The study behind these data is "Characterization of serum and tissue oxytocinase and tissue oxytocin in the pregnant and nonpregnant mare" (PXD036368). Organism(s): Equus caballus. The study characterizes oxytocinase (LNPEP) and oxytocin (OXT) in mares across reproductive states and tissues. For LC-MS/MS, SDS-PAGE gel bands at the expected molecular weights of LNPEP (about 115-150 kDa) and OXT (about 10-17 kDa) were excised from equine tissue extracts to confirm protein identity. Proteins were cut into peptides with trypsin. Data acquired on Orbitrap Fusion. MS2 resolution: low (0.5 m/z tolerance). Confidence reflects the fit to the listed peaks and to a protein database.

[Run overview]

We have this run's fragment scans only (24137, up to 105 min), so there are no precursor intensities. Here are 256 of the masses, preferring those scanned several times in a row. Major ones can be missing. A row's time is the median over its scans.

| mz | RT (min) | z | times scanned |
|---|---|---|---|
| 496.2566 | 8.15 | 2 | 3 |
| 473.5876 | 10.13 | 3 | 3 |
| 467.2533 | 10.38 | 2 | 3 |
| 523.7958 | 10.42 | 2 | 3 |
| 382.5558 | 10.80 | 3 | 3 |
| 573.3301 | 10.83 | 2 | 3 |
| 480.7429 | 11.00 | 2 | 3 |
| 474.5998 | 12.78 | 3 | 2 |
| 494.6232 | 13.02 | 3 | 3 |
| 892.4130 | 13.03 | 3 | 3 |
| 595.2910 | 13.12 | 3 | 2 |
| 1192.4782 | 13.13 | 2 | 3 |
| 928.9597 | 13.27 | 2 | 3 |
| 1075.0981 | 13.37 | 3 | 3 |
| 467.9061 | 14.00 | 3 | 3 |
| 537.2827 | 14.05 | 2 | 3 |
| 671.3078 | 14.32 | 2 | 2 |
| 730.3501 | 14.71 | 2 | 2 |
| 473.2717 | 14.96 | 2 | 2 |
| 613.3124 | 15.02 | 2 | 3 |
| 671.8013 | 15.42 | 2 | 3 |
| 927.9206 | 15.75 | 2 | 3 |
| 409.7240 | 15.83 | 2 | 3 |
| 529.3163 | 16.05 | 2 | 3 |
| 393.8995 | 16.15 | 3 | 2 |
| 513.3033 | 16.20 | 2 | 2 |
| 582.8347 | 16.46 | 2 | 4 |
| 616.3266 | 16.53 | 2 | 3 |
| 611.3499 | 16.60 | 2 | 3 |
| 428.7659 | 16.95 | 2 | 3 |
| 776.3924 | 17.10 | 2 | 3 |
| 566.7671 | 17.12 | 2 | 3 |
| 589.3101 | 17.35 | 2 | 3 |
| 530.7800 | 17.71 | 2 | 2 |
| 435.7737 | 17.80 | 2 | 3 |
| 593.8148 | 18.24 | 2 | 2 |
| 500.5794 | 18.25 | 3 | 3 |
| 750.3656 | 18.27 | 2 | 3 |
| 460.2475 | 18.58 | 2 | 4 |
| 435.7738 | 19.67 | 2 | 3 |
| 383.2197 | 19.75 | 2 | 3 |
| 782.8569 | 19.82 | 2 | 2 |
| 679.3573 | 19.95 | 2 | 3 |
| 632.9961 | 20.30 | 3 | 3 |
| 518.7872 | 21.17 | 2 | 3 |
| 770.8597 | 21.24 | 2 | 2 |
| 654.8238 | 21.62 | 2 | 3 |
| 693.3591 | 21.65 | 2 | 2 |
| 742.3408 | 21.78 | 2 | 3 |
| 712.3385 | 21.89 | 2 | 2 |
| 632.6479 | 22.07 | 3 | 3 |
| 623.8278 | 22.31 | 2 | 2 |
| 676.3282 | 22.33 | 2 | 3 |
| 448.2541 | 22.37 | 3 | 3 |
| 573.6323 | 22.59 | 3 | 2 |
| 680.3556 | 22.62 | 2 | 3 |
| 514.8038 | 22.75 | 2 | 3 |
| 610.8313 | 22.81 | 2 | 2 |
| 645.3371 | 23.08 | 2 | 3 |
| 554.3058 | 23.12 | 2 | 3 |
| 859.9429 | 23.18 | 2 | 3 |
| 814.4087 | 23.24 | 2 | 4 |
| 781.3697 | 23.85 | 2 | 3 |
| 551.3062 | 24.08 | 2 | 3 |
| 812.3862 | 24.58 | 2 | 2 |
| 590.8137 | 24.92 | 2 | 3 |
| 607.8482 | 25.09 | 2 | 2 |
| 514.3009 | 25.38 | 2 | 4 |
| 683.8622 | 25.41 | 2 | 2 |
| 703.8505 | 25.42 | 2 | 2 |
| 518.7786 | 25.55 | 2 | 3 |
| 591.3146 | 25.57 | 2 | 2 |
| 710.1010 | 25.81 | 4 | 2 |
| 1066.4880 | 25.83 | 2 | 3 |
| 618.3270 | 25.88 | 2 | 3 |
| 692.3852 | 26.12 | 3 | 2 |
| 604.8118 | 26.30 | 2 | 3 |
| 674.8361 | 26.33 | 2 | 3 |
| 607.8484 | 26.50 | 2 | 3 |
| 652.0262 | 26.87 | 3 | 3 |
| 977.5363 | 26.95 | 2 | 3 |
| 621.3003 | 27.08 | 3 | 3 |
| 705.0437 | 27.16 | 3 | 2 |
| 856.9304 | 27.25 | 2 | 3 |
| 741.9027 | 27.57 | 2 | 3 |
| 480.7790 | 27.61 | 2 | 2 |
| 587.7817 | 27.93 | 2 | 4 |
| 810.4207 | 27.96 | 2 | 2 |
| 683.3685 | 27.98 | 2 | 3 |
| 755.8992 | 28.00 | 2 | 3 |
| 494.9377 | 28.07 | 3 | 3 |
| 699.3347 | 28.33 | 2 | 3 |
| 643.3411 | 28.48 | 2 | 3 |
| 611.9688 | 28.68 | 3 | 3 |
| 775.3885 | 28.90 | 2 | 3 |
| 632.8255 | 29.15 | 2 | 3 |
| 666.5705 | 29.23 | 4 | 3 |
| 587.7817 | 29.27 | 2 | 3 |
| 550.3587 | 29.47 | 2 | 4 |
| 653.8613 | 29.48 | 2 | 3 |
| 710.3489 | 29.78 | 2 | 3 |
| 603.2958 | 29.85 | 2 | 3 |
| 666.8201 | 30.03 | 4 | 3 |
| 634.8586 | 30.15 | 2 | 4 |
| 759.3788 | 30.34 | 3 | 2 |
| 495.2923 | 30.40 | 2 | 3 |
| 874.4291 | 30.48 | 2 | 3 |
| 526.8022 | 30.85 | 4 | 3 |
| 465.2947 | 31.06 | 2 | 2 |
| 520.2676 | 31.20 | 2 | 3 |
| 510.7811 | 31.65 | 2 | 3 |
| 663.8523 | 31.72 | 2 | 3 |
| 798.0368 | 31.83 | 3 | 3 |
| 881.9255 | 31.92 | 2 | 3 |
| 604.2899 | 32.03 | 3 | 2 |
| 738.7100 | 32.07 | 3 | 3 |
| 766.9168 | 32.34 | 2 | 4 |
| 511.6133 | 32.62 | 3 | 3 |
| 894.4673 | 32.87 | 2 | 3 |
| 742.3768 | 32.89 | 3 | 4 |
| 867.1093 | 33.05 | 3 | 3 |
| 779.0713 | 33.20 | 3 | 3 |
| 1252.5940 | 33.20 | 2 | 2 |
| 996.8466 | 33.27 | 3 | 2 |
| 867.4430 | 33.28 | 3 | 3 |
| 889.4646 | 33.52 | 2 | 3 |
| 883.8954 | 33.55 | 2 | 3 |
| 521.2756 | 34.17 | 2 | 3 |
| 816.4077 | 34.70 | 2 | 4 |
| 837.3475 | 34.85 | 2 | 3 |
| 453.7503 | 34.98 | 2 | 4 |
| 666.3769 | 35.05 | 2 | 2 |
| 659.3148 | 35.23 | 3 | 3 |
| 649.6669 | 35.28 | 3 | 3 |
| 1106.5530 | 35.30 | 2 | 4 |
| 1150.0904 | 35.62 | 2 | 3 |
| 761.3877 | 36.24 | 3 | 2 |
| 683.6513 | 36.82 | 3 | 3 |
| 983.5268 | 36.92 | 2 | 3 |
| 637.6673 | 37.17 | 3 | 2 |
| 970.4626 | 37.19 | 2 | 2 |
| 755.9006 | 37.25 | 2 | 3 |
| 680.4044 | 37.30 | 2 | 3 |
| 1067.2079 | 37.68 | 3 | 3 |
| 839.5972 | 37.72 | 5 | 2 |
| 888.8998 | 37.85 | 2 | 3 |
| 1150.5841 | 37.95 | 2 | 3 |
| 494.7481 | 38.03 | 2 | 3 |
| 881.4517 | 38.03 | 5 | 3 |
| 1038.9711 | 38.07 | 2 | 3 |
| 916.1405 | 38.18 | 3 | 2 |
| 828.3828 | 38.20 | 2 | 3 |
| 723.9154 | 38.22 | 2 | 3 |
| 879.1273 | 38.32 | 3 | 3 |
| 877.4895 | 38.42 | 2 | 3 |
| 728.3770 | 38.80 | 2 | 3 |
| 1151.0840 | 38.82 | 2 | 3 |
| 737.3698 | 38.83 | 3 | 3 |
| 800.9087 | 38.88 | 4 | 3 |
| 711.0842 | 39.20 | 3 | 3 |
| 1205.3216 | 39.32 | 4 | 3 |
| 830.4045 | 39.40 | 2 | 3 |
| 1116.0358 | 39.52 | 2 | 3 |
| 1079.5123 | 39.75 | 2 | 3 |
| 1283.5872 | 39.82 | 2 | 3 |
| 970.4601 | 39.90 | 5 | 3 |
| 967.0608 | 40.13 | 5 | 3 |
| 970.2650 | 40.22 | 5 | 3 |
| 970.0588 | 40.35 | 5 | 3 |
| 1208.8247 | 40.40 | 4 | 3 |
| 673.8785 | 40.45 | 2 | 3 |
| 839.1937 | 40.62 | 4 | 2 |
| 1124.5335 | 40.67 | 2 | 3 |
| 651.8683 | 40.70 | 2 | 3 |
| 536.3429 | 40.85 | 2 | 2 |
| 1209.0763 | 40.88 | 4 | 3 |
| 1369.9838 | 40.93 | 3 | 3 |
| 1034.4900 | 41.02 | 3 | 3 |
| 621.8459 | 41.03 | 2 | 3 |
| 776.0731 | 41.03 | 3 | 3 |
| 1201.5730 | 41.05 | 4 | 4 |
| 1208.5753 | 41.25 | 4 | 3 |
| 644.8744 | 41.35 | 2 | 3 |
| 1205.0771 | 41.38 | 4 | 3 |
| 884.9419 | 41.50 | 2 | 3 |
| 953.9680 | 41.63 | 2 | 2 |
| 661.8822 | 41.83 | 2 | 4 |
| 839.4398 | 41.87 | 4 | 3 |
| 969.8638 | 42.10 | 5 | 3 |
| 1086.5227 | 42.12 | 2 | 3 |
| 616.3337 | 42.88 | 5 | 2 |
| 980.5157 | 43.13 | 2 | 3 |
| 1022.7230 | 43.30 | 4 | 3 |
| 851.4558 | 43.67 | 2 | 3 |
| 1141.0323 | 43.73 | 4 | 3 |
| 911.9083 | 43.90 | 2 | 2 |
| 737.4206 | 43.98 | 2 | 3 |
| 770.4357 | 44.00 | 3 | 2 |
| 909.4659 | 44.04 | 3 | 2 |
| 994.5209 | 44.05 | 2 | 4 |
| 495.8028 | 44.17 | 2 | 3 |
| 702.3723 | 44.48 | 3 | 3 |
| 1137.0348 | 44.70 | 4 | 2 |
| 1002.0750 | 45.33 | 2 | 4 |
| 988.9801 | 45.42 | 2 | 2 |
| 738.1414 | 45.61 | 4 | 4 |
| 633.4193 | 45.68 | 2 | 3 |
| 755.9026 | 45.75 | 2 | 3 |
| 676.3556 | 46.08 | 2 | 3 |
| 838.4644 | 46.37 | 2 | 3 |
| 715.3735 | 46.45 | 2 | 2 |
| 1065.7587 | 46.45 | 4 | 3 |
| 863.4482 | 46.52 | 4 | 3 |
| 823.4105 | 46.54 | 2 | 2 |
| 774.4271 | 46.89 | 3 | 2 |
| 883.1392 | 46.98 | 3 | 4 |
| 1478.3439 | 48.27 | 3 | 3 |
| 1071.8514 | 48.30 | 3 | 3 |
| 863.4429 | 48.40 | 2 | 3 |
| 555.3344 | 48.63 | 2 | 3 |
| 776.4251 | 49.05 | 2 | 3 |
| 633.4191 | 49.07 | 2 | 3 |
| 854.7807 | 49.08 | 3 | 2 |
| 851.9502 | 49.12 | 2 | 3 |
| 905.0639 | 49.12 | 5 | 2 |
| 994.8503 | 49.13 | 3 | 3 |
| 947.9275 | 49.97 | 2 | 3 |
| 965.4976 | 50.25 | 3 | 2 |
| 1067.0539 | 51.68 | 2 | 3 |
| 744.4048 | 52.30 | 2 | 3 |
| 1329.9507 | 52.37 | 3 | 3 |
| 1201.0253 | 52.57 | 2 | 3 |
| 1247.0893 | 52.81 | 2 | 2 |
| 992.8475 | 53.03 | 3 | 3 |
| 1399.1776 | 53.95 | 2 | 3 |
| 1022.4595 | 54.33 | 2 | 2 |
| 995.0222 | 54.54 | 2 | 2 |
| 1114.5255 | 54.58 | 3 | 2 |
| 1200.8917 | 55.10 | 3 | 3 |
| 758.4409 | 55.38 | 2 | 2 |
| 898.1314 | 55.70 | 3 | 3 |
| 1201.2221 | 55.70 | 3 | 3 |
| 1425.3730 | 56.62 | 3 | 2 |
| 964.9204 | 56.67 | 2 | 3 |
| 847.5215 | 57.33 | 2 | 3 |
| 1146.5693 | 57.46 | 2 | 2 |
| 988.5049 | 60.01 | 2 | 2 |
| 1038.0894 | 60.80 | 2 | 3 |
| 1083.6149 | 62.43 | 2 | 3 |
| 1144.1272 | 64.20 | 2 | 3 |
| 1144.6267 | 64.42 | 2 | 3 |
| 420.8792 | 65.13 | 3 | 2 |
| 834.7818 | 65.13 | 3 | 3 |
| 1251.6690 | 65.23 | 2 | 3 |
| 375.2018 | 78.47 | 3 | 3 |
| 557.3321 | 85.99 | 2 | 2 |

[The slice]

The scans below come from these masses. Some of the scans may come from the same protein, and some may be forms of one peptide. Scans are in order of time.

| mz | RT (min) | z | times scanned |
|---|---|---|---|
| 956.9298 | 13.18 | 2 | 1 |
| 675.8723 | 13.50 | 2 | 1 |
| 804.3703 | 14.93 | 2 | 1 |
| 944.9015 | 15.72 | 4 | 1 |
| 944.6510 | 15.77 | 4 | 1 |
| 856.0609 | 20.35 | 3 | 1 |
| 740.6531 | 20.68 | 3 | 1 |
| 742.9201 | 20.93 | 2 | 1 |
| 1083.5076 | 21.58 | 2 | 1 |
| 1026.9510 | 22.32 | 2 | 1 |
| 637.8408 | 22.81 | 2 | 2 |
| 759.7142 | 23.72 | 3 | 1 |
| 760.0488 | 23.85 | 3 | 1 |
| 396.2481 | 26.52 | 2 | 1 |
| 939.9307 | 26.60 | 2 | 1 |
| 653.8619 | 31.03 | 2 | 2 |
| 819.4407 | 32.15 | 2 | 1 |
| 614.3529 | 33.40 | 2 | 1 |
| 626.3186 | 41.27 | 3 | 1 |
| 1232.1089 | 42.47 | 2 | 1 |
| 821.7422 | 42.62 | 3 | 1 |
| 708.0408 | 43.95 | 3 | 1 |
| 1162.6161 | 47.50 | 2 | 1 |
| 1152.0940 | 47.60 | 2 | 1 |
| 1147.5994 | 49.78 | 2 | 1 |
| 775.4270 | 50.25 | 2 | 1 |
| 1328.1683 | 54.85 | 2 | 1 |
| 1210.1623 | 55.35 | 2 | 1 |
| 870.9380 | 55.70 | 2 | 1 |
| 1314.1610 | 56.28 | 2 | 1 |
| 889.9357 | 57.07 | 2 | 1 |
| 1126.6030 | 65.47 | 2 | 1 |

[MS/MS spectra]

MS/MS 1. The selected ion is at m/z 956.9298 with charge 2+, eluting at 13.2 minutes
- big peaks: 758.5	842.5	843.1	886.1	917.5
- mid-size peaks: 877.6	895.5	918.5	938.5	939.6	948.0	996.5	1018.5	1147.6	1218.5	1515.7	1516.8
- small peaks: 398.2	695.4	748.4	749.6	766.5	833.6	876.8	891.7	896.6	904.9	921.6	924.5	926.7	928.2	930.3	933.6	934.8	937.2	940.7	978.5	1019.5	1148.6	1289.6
ID: AASPAPEAAETPSEEADNR, 99%
Annotated peaks:
| m/z | ion |
|---|---|
| 398.2 | b5 |
| 695.4 | b8 |
| 748.4 | b9-H2O |
| 749.6 | y14-H2O++ |
| 758.5 | y14++ |
| 766.5 | b9 |
| 833.6 | y16-H2O++ |
| 842.5 | y16++ |
| 886.1 | y17++ |
| 895.5 | b10 |
| 896.6 | b10 M+1 |
| 917.5 | y8 |
| 918.5 | y8 M+1 |
| 921.6 | y18++ |
| 948.0 | parent-H2O++ |
| 978.5 | b11-H2O |
| 996.5 | b11 |
| 1018.5 | y9 |
| 1019.5 | y9 M+1 |
| 1147.6 | y10 |
| 1148.6 | y10 M+1 |
| 1218.5 | y11 |
| 1289.6 | y12 |
| 1515.7 | y14 |
| 1516.8 | y14 M+1 |

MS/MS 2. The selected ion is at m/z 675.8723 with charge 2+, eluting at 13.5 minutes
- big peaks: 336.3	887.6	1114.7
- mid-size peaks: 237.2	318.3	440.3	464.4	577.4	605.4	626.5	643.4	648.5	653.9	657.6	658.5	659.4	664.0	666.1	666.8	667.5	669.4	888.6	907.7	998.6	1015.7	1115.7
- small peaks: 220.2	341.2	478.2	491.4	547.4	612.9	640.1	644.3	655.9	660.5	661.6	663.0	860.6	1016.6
ID: VHVQPAIDTSGVK, 90%
Annotated peaks:
| m/z | ion |
|---|---|
| 220.2 | b2-NH3 |
| 237.2 | b2 |
| 318.3 | b3-H2O |
| 336.3 | b3 |
| 464.4 | b4 |
| 491.4 | y5 |
| 626.5 | y12++ |
| 666.8 | parent-H2O++ |
| 860.6 | b8 |
| 887.6 | y9 |
| 888.6 | y9 M+1 |
| 998.6 | y10-NH3 |
| 1015.7 | y10 |
| 1016.6 | y10 M+1 |
| 1114.7 | y11 |
| 1115.7 | y11 M+1 |

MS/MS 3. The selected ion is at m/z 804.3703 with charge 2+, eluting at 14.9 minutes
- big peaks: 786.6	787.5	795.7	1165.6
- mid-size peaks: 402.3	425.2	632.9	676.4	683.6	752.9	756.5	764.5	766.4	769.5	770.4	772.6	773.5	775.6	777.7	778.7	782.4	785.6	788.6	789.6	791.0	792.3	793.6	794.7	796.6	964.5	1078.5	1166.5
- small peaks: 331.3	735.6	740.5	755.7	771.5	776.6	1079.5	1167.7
ID: ELTVSNNDM[Oxidation]GEAGVR, 99%
Annotated peaks:
| m/z | ion |
|---|---|
| 331.3 | y3 |
| 402.3 | y4 |
| 425.2 | b4-H2O |
| 632.9 | y12++ |
| 683.6 | y13++ |
| 795.7 | parent-H2O++ |
| 964.5 | y9 |
| 1078.5 | y10 |
| 1079.5 | y10 M+1 |
| 1165.6 | y11 |
| 1166.5 | y11 M+1 |

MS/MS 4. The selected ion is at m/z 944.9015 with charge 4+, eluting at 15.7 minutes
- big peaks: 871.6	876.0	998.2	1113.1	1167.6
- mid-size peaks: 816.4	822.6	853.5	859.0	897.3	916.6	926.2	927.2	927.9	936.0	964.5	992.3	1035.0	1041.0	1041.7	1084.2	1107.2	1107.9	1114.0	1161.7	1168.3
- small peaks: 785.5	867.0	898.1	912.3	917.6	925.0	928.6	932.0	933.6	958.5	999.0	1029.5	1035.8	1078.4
ID: IYYSEETNSDQGNEDEEEPKETSGSTELHSNEK selected as M+1, 65% / anything else, 35%
Annotated peaks:
| m/z | ion |
|---|---|
| 816.4 | y22+++ |
| 822.6 | y15++ |
| 897.3 | y24+++ |
| 926.2 | y25+++ |
| 1041.0 | y28+++ |
| 1084.2 | y29+++ |
| 1113.1 | y30+++ |
| 1167.6 | b31+++ or y31+++ |

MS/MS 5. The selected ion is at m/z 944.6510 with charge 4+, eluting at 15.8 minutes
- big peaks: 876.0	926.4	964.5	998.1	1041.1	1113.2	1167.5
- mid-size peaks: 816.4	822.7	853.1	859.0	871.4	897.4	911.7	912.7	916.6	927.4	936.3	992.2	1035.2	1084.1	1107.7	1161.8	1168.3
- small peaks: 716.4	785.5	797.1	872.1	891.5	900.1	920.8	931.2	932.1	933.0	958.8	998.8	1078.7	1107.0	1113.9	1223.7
ID: IYYSEETNSDQGNEDEEEPKETSGSTELHSNEK, 90%
Annotated peaks:
| m/z | ion |
|---|---|
| 785.5 | b6 |
| 859.0 | y23+++ |
| 897.4 | y24+++ |
| 926.4 | y25+++ |
| 964.5 | y26+++ |
| 998.1 | y27+++ |
| 1041.1 | y28+++ |
| 1113.2 | y30+++ |
| 1167.5 | y31+++ or b31+++ |
| 1223.7 | y22++ |

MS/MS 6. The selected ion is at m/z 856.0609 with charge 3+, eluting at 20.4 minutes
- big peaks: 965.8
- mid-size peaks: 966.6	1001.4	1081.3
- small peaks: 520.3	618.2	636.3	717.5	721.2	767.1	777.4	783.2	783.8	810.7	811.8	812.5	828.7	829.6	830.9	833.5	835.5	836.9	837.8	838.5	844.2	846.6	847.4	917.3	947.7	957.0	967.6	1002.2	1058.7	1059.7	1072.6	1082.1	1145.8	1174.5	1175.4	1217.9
ID: none found

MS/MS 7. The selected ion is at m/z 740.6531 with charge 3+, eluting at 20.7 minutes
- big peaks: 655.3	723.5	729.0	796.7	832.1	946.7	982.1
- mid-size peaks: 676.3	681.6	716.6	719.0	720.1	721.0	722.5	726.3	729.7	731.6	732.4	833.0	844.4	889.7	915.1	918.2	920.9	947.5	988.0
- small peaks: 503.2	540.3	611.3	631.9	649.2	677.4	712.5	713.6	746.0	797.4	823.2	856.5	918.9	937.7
ID: EQAGGDATENFEDIGHSTDAR, 99%
Annotated peaks:
| m/z | ion |
|---|---|
| 540.3 | b6-H2O |
| 611.3 | b7-H2O |
| 655.3 | y19+++ |
| 681.6 | y12++ |
| 726.3 | y7-NH3 |
| 746.0 | y13++ |
| 796.7 | y14++ |
| 832.1 | y15++ |
| 856.5 | y8 |
| 889.7 | y16++ |
| 918.2 | y17++ |
| 946.7 | y18++ |
| 982.1 | y19++ |
| 988.0 | b19++ |

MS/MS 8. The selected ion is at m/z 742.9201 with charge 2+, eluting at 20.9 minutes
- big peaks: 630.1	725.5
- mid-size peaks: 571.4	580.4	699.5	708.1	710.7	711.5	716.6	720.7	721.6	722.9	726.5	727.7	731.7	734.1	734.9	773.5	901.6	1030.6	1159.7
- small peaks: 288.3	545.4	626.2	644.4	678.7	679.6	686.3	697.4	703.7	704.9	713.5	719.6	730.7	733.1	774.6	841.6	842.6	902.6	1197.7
ID: LLVEEKEVQEIR, 99%
Annotated peaks:
| m/z | ion |
|---|---|
| 288.3 | y2 |
| 545.4 | y4 |
| 580.4 | y9++ |
| 630.1 | y10++ |
| 644.4 | y5 |
| 734.1 | parent-H2O++ |
| 773.5 | y6 |
| 774.6 | y6 M+1 |
| 841.6 | b7 |
| 901.6 | y7 |
| 902.6 | y7 M+1 |
| 1030.6 | y8 |
| 1159.7 | y9 |
| 1197.7 | b10 |

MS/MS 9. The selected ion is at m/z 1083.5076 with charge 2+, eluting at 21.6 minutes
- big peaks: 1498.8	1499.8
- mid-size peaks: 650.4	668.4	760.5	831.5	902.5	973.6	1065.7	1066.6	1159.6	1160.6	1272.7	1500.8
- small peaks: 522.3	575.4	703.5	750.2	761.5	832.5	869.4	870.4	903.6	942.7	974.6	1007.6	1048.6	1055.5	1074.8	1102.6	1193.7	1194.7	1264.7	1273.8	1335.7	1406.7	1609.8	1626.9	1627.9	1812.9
ID: GPGAAGEQPELGEAAAGGAAEEAR, 99%
Annotated peaks:
| m/z | ion |
|---|---|
| 522.3 | b7-H2O |
| 575.4 | y5 |
| 650.4 | b8-H2O |
| 668.4 | b8 |
| 703.5 | y7 |
| 750.2 | y16++ |
| 760.5 | y8 |
| 761.5 | y8 M+1 |
| 831.5 | y9 |
| 832.5 | y9 M+1 |
| 902.5 | y10 |
| 903.6 | y10 M+1 |
| 942.7 | y20++ |
| 973.6 | y11 |
| 974.6 | y11 M+1 |
| 1007.6 | b11 |
| 1055.5 | y23++ |
| 1074.8 | parent-H2O++ |
| 1102.6 | y12 |
| 1159.6 | y13 |
| 1160.6 | y13 M+1 |
| 1193.7 | b13 |
| 1194.7 | b13 M+1 |
| 1264.7 | b14 |
| 1272.7 | y14 |
| 1273.8 | y14 M+1 |
| 1335.7 | b15 |
| 1406.7 | b16 |
| 1498.8 | y16 |
| 1499.8 | y16 M+1 |
| 1609.8 | y17-NH3 |
| 1626.9 | y17 |
| 1627.9 | y17 M+1 |
| 1812.9 | y19 |

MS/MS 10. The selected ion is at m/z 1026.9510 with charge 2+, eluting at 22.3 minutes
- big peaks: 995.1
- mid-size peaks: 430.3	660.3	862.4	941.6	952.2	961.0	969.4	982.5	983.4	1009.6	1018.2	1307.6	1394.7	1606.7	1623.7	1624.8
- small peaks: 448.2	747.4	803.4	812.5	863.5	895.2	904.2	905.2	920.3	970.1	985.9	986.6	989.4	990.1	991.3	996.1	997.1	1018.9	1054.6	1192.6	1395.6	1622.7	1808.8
ID: unidentified

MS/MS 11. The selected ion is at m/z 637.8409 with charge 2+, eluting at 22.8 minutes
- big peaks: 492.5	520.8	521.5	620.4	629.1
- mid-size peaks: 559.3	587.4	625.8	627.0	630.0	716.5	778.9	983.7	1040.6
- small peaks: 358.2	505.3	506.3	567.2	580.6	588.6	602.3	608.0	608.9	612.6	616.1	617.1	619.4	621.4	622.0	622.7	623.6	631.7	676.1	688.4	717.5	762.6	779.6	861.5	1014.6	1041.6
ID: AYGPGLEGGLVNK, 99%
Annotated peaks:
| m/z | ion |
|---|---|
| 492.5 | y10++ |
| 520.8 | y11++ |
| 559.3 | b6 |
| 587.4 | y6 |
| 588.6 | y6 M+1 |
| 629.1 | parent-H2O++ |
| 688.4 | b7 |
| 716.5 | y7 |
| 717.5 | y7 M+1 |
| 983.7 | y10 |
| 1014.6 | b11 |
| 1040.6 | y11 |
| 1041.6 | y11 M+1 |

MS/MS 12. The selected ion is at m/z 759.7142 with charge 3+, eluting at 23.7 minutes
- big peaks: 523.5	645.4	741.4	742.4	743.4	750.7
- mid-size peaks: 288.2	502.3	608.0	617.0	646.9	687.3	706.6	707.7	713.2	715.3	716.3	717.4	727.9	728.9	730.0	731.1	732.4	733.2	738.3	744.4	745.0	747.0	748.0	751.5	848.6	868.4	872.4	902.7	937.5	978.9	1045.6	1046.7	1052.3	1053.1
ID: IRETM[Oxidation]AALQSDPQQQELFR, 90%
Annotated peaks:
| m/z | ion |
|---|---|
| 523.5 | y8++ |
| 608.0 | b11-H2O++ |
| 617.0 | b11++ |
| 745.0 | y12++ |
| 848.6 | b15-H2O++ |
| 902.7 | b8 |
| 978.9 | b17++ |
| 1045.6 | y8 |
| 1052.3 | b18++ |

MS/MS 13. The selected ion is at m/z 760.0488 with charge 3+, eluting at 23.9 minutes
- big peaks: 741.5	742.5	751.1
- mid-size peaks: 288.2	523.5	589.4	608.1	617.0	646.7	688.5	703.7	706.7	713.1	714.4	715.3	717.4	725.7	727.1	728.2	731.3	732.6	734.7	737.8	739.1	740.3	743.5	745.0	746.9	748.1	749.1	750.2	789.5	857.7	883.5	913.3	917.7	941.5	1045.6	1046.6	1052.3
ID: IRETM[Oxidation]AALQSDPQQQELFR selected as M+1, 50% / anything else, 50%
Annotated peaks:
| m/z | ion |
|---|---|
| 523.5 | y8++ |
| 617.0 | b11++ |
| 688.5 | y11++ |
| 745.0 | y12++ |
| 789.5 | b7 |
| 857.7 | b15++ |
| 1045.6 | y8 |
| 1052.3 | b18++ |

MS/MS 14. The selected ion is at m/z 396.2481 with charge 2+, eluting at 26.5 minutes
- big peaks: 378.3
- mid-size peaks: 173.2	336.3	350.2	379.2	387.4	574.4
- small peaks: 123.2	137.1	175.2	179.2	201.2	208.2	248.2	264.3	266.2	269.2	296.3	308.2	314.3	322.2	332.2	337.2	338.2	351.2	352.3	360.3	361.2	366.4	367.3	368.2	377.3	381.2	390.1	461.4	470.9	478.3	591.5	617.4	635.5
ID: unknown

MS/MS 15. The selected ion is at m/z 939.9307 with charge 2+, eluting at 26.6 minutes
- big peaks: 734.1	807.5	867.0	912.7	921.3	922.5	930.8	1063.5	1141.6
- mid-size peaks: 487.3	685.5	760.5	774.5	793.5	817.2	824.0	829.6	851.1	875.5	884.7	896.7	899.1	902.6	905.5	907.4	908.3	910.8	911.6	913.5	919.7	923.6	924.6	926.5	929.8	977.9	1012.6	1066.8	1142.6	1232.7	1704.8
ID: SAYDSTIETM[Oxidation]NYAQIR, 90%
Annotated peaks:
| m/z | ion |
|---|---|
| 487.3 | y4 |
| 896.7 | y15++ |
| 911.6 | y7 |
| 930.8 | parent-H2O++ |
| 1012.6 | y8 |
| 1141.6 | y9 |
| 1142.6 | y9 M+1 |
| 1704.8 | b15 |

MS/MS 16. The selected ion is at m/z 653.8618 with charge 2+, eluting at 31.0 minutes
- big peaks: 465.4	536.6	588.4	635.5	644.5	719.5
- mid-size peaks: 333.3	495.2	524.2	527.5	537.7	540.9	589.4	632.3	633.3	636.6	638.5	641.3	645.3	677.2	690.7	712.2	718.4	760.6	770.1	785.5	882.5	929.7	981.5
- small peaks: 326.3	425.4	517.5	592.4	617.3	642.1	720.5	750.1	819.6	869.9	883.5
ID: FSPLTTAAALGTR selected as M+1, 30% / anything else, 70%
Annotated peaks:
| m/z | ion |
|---|---|
| 333.3 | y3 |
| 517.5 | y5 |
| 536.6 | y11++ |
| 588.4 | y6 |
| 589.4 | y6 M+1 |
| 644.5 | parent-H2O++ |
| 718.4 | b7 |
| 760.6 | y8 |

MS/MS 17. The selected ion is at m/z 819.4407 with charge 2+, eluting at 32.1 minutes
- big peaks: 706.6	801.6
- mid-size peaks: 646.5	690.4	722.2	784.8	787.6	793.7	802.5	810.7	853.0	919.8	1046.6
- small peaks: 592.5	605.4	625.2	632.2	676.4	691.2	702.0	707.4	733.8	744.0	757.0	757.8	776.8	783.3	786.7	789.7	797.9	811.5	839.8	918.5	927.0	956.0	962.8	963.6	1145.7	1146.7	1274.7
ID: LLHEVQELTAEVEK, 99%
Annotated peaks:
| m/z | ion |
|---|---|
| 592.5 | b5 |
| 676.4 | y6 |
| 706.6 | y12++ |
| 810.7 | parent-H2O++ |
| 918.5 | y8 |
| 1046.6 | y9 |
| 1145.7 | y10 |
| 1274.7 | y11 |

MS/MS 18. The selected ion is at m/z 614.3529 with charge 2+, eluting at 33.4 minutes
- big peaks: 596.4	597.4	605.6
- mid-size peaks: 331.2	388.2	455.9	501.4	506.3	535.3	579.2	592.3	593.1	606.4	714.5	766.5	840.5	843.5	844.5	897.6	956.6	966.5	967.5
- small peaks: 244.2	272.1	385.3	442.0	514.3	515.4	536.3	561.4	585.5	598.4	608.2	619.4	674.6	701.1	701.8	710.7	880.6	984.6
ID: ASLIENVLGSPK, 99%
Annotated peaks:
| m/z | ion |
|---|---|
| 244.2 | y2 or a3 |
| 272.1 | b3 |
| 331.2 | y3 |
| 385.3 | b4 |
| 388.2 | y4 |
| 501.4 | y5 |
| 514.3 | b5 |
| 535.3 | y10++ |
| 579.2 | y11++ |
| 605.6 | parent-H2O++ |
| 714.5 | y7 |
| 840.5 | b8 |
| 843.5 | y8 |
| 844.5 | y8 M+1 |
| 880.6 | b9-NH3 |
| 897.6 | b9 |
| 956.6 | y9 |
| 966.5 | b10-H2O |
| 984.6 | b10 |

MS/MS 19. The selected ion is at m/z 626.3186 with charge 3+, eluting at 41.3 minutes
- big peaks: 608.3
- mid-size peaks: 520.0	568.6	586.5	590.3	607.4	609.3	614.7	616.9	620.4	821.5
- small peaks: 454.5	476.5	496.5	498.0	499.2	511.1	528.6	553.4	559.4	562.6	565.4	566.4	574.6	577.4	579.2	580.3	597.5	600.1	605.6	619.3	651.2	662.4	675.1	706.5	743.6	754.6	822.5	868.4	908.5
ID: LNEHFLNTSDFLDAIK, 70% / anything else, 30%
Annotated peaks:
| m/z | ion |
|---|---|
| 496.5 | y9-H2O++ |
| 520.0 | b9-H2O++ |
| 553.4 | y10-H2O++ |
| 559.4 | y5 |
| 562.6 | y10++ |
| 577.4 | b10-H2O++ |
| 586.5 | b10++ |
| 620.4 | parent-H2O+++ |
| 706.5 | y6 |
| 754.6 | b6 |
| 821.5 | y7 |
| 822.5 | y7 M+1 |
| 868.4 | b7 |
| 908.5 | y8 |

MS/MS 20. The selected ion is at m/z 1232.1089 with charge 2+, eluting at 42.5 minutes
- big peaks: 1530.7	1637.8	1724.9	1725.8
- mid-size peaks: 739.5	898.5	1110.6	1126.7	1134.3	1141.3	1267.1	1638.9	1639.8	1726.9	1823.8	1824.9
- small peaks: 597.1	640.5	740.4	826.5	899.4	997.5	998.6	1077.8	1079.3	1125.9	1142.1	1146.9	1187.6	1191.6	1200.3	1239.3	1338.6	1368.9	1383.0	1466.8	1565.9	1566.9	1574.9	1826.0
ID: LVQEGIVSPSDLDLVM[Oxidation]SDGLGM[Oxidation]R, 90%
Annotated peaks:
| m/z | ion |
|---|---|
| 640.5 | b6 |
| 739.5 | b7 |
| 740.4 | b7 M+1 |
| 826.5 | b8 |
| 898.5 | y8 |
| 899.4 | y8 M+1 |
| 997.5 | y9 |
| 998.6 | y9 M+1 |
| 1110.6 | y10 |
| 1338.6 | y12 |
| 1466.8 | b14 |
| 1565.9 | b15 |
| 1566.9 | b15 M+1 |
| 1637.8 | y15 |
| 1638.9 | y15 M+1 |
| 1724.9 | y16 |
| 1725.8 | y16 M+1 |
| 1823.8 | y17 |
| 1824.9 | y17 M+1 |

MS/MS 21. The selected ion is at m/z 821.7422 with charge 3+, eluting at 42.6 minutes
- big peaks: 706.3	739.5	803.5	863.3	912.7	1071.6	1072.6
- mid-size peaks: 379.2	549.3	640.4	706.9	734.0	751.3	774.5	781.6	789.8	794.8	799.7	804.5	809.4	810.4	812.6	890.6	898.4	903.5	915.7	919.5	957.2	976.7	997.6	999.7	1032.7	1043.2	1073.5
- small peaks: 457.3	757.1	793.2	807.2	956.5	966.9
The same neutral mass as scan 20, at another charge and at about the same time. Shared peaks include that scan's b6, b7 and y8.
ID: LVQEGIVSPSDLDLVM[Oxidation]SDGLGM[Oxidation]R, 90%
Annotated peaks:
| m/z | ion |
|---|---|
| 379.2 | y3 |
| 549.3 | y5 |
| 640.4 | b6 |
| 734.0 | b14++ |
| 739.5 | b7 |
| 751.3 | y7 |
| 774.5 | b15-H2O++ |
| 863.3 | y16++ |
| 898.4 | y8 |
| 903.5 | y17-H2O++ |
| 912.7 | y17++ |
| 997.6 | y19++ or y9 |
| 1043.2 | b20++ |
| 1071.6 | b21++ |

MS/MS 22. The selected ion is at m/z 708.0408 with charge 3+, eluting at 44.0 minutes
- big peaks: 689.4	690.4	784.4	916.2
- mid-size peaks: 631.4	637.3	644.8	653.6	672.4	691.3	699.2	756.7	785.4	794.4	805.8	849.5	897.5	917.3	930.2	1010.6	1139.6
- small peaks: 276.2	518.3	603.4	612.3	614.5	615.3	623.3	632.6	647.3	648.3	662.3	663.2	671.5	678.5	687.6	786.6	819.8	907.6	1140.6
ID: YKDTDLLILFKEDYFAK, 90%
Annotated peaks:
| m/z | ion |
|---|---|
| 612.3 | b10++ |
| 623.3 | b5 |
| 637.3 | y10++ |
| 849.5 | b7 |
| 916.2 | y15++ |

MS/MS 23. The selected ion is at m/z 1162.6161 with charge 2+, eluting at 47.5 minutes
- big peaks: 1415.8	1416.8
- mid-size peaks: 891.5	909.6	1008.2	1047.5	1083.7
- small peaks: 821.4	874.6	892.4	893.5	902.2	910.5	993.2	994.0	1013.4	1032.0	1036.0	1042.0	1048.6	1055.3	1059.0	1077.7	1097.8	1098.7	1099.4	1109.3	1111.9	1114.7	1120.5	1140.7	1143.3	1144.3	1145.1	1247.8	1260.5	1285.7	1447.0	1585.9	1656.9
ID: ASGPGLNAAGIPASLPVEFTIDAR, 90%
Annotated peaks:
| m/z | ion |
|---|---|
| 891.5 | b11-H2O |
| 909.6 | b11 |
| 910.5 | b11 M+1 |
| 1047.5 | y9 |
| 1048.6 | y9 M+1 |
| 1055.3 | y21++ |
| 1077.7 | b13 |
| 1083.7 | y22++ |
| 1247.8 | y11 |
| 1415.8 | y13 |
| 1416.8 | y13 M+1 |
| 1585.9 | y15 |
| 1656.9 | y16 |

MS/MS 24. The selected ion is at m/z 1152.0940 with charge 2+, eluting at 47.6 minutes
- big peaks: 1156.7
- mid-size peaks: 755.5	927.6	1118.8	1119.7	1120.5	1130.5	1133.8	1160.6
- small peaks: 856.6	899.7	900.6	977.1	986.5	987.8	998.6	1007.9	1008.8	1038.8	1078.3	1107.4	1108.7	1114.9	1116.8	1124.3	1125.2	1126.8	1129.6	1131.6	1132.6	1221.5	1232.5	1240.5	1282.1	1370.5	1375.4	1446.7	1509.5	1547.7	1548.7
ID: GLTWLM[Oxidation]EDTLQAATPLQIER selected as M+1, 90%
Annotated peaks:
| m/z | ion |
|---|---|
| 755.5 | y6 |
| 856.6 | y7 |
| 927.6 | y8 |
| 998.6 | y9 |
| 1108.7 | y10-H2O |
| 1126.8 | y10 |
| 1446.7 | b13 |
| 1547.7 | b14 |
| 1548.7 | b14 M+1 |

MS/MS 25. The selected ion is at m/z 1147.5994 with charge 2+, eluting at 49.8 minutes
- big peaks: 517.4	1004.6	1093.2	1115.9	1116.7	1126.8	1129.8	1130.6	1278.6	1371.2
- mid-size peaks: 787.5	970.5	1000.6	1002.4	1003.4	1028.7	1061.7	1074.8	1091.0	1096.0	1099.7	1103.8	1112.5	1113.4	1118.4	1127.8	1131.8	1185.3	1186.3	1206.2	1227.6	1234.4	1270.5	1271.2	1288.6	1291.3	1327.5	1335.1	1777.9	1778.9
ID: GSVAGVAVYLVYDQELLGPSEK, 60% / anything else, 40%
Annotated peaks:
| m/z | ion |
|---|---|
| 517.4 | y5 |
| 1000.6 | y9 |
| 1278.6 | y11 |
| 1777.9 | b17 |
| 1778.9 | b17 M+1 |

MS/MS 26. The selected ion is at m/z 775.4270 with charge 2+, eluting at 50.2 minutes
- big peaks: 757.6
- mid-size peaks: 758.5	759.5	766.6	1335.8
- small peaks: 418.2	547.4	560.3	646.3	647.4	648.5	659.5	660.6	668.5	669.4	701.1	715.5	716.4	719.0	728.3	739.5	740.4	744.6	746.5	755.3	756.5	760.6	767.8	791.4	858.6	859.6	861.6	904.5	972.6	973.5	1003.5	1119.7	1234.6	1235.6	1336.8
ID: LTTDFNVIVEALSK, 99%
Annotated peaks:
| m/z | ion |
|---|---|
| 418.2 | y4 |
| 547.4 | y5 |
| 560.3 | b5-H2O |
| 646.3 | y6 |
| 647.4 | y6 M+1 |
| 659.5 | y12-H2O++ |
| 668.5 | y12++ |
| 719.0 | y13++ |
| 759.5 | y7 |
| 760.6 | y7 M+1 |
| 766.6 | parent-H2O++ |
| 791.4 | b7 |
| 858.6 | y8 |
| 859.6 | y8 M+1 |
| 904.5 | b8 |
| 972.6 | y9 |
| 973.5 | y9 M+1 |
| 1003.5 | b9 |
| 1119.7 | y10 |
| 1234.6 | y11 |
| 1235.6 | y11 M+1 |
| 1335.8 | y12 |
| 1336.8 | y12 M+1 |

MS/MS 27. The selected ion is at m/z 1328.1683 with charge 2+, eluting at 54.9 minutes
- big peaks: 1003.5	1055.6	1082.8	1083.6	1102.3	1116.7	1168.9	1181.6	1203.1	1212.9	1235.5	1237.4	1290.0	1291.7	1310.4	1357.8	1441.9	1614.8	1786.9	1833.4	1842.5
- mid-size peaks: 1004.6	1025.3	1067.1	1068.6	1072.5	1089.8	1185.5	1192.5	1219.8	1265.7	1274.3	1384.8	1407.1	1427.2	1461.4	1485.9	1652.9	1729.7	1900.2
ID: ELSLAGNALGDEGAQLLC[Carbamidomethyl]ESLLEPR, 90%
Annotated peaks:
| m/z | ion |
|---|---|
| 1003.5 | y8 |
| 1004.6 | y8 M+1 |
| 1116.7 | y9 |
| 1357.8 | y11 |
| 1485.9 | y13 |
| 1614.8 | y14 |
| 1652.9 | b17 |
| 1729.7 | y15 |
| 1786.9 | y16 |

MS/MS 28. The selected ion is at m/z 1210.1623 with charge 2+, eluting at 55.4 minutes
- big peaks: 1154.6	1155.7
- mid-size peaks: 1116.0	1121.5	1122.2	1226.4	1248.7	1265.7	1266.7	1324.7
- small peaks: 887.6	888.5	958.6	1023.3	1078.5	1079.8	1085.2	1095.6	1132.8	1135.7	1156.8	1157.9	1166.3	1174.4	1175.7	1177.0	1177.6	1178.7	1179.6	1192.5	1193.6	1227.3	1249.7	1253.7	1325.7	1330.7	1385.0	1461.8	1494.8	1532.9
ID: GLWGLVNNAGIAVPVAPNEWLTK, 90%
Annotated peaks:
| m/z | ion |
|---|---|
| 887.6 | y7 |
| 888.5 | y7 M+1 |
| 958.6 | y8 |
| 1078.5 | b11-NH3 |
| 1095.6 | b11 |
| 1154.6 | y10 |
| 1155.7 | y10 M+1 |
| 1248.7 | b13-NH3 |
| 1249.7 | b13-NH3 M+1 |
| 1253.7 | y11 |
| 1265.7 | b13 |
| 1266.7 | b13 M+1 |
| 1324.7 | y12 |
| 1325.7 | y12 M+1 |
| 1461.8 | b15 |
| 1494.8 | y14 |
| 1532.9 | b16 |

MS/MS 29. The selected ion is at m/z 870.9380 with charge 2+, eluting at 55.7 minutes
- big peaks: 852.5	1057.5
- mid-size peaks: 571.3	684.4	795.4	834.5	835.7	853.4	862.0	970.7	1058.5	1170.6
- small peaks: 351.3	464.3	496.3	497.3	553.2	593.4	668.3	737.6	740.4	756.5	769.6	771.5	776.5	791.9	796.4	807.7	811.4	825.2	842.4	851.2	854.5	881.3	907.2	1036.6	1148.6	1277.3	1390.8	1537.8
ID: [Acetyl]-AEGGTLISVDYEIFGK, 99%
Annotated peaks:
| m/z | ion |
|---|---|
| 351.3 | y3 |
| 464.3 | y4 |
| 553.2 | b6-H2O |
| 571.3 | b6 |
| 593.4 | y5 |
| 684.4 | b7 |
| 756.5 | y6 |
| 771.5 | b8 |
| 852.5 | b9-H2O |
| 853.4 | b9-H2O M+1 |
| 862.0 | parent-H2O++ |
| 1057.5 | y9 |
| 1058.5 | y9 M+1 |
| 1148.6 | b11 |
| 1170.6 | y10 |
| 1390.8 | b13 |
| 1537.8 | b14 |

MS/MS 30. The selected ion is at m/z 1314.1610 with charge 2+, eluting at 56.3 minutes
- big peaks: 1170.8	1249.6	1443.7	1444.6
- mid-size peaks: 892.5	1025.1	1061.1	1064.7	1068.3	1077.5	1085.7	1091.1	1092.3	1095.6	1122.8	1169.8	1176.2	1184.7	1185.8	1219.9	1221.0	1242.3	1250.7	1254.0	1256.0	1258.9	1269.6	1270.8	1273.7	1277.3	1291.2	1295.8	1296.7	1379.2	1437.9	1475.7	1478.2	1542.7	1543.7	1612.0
ID: EALAQC[Carbamidomethyl]VLAEVPQQVVGYFNTYK, 60% / anything else, 40%
Annotated peaks:
| m/z | ion |
|---|---|
| 892.5 | y7 |
| 1085.7 | b10 |
| 1184.7 | b11 |
| 1185.8 | b11 M+1 |
| 1249.6 | y22++ |
| 1443.7 | y12 |
| 1444.6 | y12 M+1 |
| 1542.7 | y13 |
| 1543.7 | y13 M+1 |

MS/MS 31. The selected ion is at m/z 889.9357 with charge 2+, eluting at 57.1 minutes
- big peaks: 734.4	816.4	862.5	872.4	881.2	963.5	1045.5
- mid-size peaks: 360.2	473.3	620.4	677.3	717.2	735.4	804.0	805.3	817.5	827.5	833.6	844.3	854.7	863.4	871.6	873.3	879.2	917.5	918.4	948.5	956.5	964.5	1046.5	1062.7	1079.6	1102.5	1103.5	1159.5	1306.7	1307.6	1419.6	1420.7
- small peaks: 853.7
ID: [Acetyl]-AGWSC[Carbamidomethyl]LVTGAGGFLGQR, 99%
Annotated peaks:
| m/z | ion |
|---|---|
| 360.2 | y3 |
| 473.3 | y4 |
| 620.4 | y5 |
| 677.3 | y6 |
| 717.2 | b6 |
| 734.4 | y7 |
| 735.4 | y7 M+1 |
| 805.3 | y8 |
| 816.4 | b7 |
| 817.5 | b7 M+1 |
| 833.6 | y16++ |
| 862.5 | y9 |
| 863.4 | y9 M+1 |
| 881.2 | parent-H2O++ |
| 917.5 | b8 |
| 918.4 | b8 M+1 |
| 956.5 | b9-H2O |
| 963.5 | y10 |
| 964.5 | y10 M+1 |
| 1045.5 | b10 |
| 1046.5 | b10 M+1 |
| 1062.7 | y11 |
| 1102.5 | b11 |
| 1103.5 | b11 M+1 |
| 1159.5 | b12 |
| 1306.7 | b13 |
| 1307.6 | b13 M+1 |
| 1419.6 | b14 |
| 1420.7 | b14 M+1 |

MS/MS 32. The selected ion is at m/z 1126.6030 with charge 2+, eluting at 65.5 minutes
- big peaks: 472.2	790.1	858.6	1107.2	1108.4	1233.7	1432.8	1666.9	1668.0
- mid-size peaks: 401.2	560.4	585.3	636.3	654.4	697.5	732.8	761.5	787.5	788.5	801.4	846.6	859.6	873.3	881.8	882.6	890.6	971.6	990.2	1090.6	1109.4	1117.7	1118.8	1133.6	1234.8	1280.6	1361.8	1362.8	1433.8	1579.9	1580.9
ID: GM[Oxidation]LKNSTAALYIDGQLVNTVK, 90%
Annotated peaks:
| m/z | ion |
|---|---|
| 560.4 | b5 or y5 |
| 801.4 | b8-H2O or y7 |
| 858.6 | y8 |
| 859.6 | y8 M+1 |
| 873.3 | b9-NH3 |
| 890.6 | b9 |
| 1117.7 | parent-H2O++ |
| 1579.9 | b15 |
| 1580.9 | b15 M+1 |

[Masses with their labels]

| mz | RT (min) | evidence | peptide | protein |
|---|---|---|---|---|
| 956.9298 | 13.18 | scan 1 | AASPAPEAAETPSEEADNR | SMC4 |
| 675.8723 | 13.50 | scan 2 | VHVQPAIDTSGVK | FLNC |
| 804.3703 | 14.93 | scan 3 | ELTVSNNDM[Oxidation]GEAGVR | RNH1 |
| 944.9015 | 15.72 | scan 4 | IYYSEETNSDQGNEDEEEPKETSGSTELHSNEK selected as M+1 (uncertain) | PLCG1, if the peptide is right |
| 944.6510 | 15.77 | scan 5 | IYYSEETNSDQGNEDEEEPKETSGSTELHSNEK | PLCG1 |
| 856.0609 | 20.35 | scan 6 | not assigned | - |
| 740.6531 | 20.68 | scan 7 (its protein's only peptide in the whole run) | EQAGGDATENFEDIGHSTDAR | CYB5A (rests on one peptide) |
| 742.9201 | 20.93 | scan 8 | LLVEEKEVQEIR | HSD3B |
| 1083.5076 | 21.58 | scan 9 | GPGAAGEQPELGEAAAGGAAEEAR | ACBD3 |
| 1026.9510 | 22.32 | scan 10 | not assigned | - |
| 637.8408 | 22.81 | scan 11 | AYGPGLEGGLVNK | FLNC |
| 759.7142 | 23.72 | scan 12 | IRETM[Oxidation]AALQSDPQQQELFR | ACADVL |
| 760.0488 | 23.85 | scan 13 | IRETM[Oxidation]AALQSDPQQQELFR selected as M+1 (uncertain) | ACADVL, if the peptide is right |
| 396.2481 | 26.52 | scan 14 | not assigned | - |
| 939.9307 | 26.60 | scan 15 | SAYDSTIETM[Oxidation]NYAQIR | ACLY |
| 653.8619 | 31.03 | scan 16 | FSPLTTAAALGTR selected as M+1 (only a guess) | PDXDC1, if the peptide is right |
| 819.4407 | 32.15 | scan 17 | LLHEVQELTAEVEK | DCTN2 |
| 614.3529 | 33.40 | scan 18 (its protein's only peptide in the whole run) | ASLIENVLGSPK | SLC35A1 (rests on one peptide) |
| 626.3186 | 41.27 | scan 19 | LNEHFLNTSDFLDAIK (uncertain) | IDH2, if the peptide is right |
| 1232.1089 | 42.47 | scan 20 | LVQEGIVSPSDLDLVM[Oxidation]SDGLGM[Oxidation]R | CRYL1 |
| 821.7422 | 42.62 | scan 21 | LVQEGIVSPSDLDLVM[Oxidation]SDGLGM[Oxidation]R | CRYL1 |
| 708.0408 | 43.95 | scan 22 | YKDTDLLILFKEDYFAK | SSB |
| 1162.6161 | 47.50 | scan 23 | ASGPGLNAAGIPASLPVEFTIDAR | FLNC |
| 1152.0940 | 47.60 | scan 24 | GLTWLM[Oxidation]EDTLQAATPLQIER selected as M+1 | PLCG1 |
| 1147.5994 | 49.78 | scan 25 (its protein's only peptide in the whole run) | GSVAGVAVYLVYDQELLGPSEK (uncertain) | MICOS13, if the peptide is right (rests on one peptide) |
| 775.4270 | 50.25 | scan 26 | LTTDFNVIVEALSK | SSB |
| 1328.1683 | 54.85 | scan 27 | ELSLAGNALGDEGAQLLC[Carbamidomethyl]ESLLEPR | RNH1 |
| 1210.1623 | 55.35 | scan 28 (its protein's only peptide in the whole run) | GLWGLVNNAGIAVPVAPNEWLTK | Retinol dehydrogenase 16 (F6TI41) (rests on one peptide) |
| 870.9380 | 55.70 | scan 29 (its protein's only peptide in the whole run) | [Acetyl]-AEGGTLISVDYEIFGK | MLH3 (rests on one peptide) |
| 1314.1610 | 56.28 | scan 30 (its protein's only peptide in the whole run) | EALAQC[Carbamidomethyl]VLAEVPQQVVGYFNTYK (uncertain) | CPNE3, if the peptide is right (rests on one peptide) |
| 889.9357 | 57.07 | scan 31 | [Acetyl]-AGWSC[Carbamidomethyl]LVTGAGGFLGQR | HSD3B |
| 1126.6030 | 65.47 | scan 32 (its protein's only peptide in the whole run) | GM[Oxidation]LKNSTAALYIDGQLVNTVK | WDFY3 (rests on one peptide) |

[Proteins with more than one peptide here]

- Scans 2, 11 and 23: 3 peptides of Filamin C (FLNC, A0A5F5PPS0). These scans cover residues 1419-1431, 1532-1544 and 1721-1744 of its 2869 residues.
- Scans 3 and 27: 2 peptides of Ribonuclease inhibitor (RNH1, A0A3Q2GW51). These scans cover residues 396-410 and 510-534 of its 683 residues.
- Scans 5 and 24: 2 peptides of Phosphoinositide phospholipase C (PLCG1, F6Y6N2). These scans cover residues 221-240 and 602-634 of its 1376 residues. Scan 4 may belong here too.
- Scans 8 and 31: 2 peptides of 3 beta-hydroxysteroid dehydrogenase/Delta 5-->4-isomerase (HSD3B, O46516). These scans cover residues 2-18 and 22-33 of its 373 residues.
- Scans 22 and 26: 2 peptides of La ribonucleoprotein (SSB, A0A9L0S4G1). These scans cover residues 72-85 and 186-202 of its 416 residues.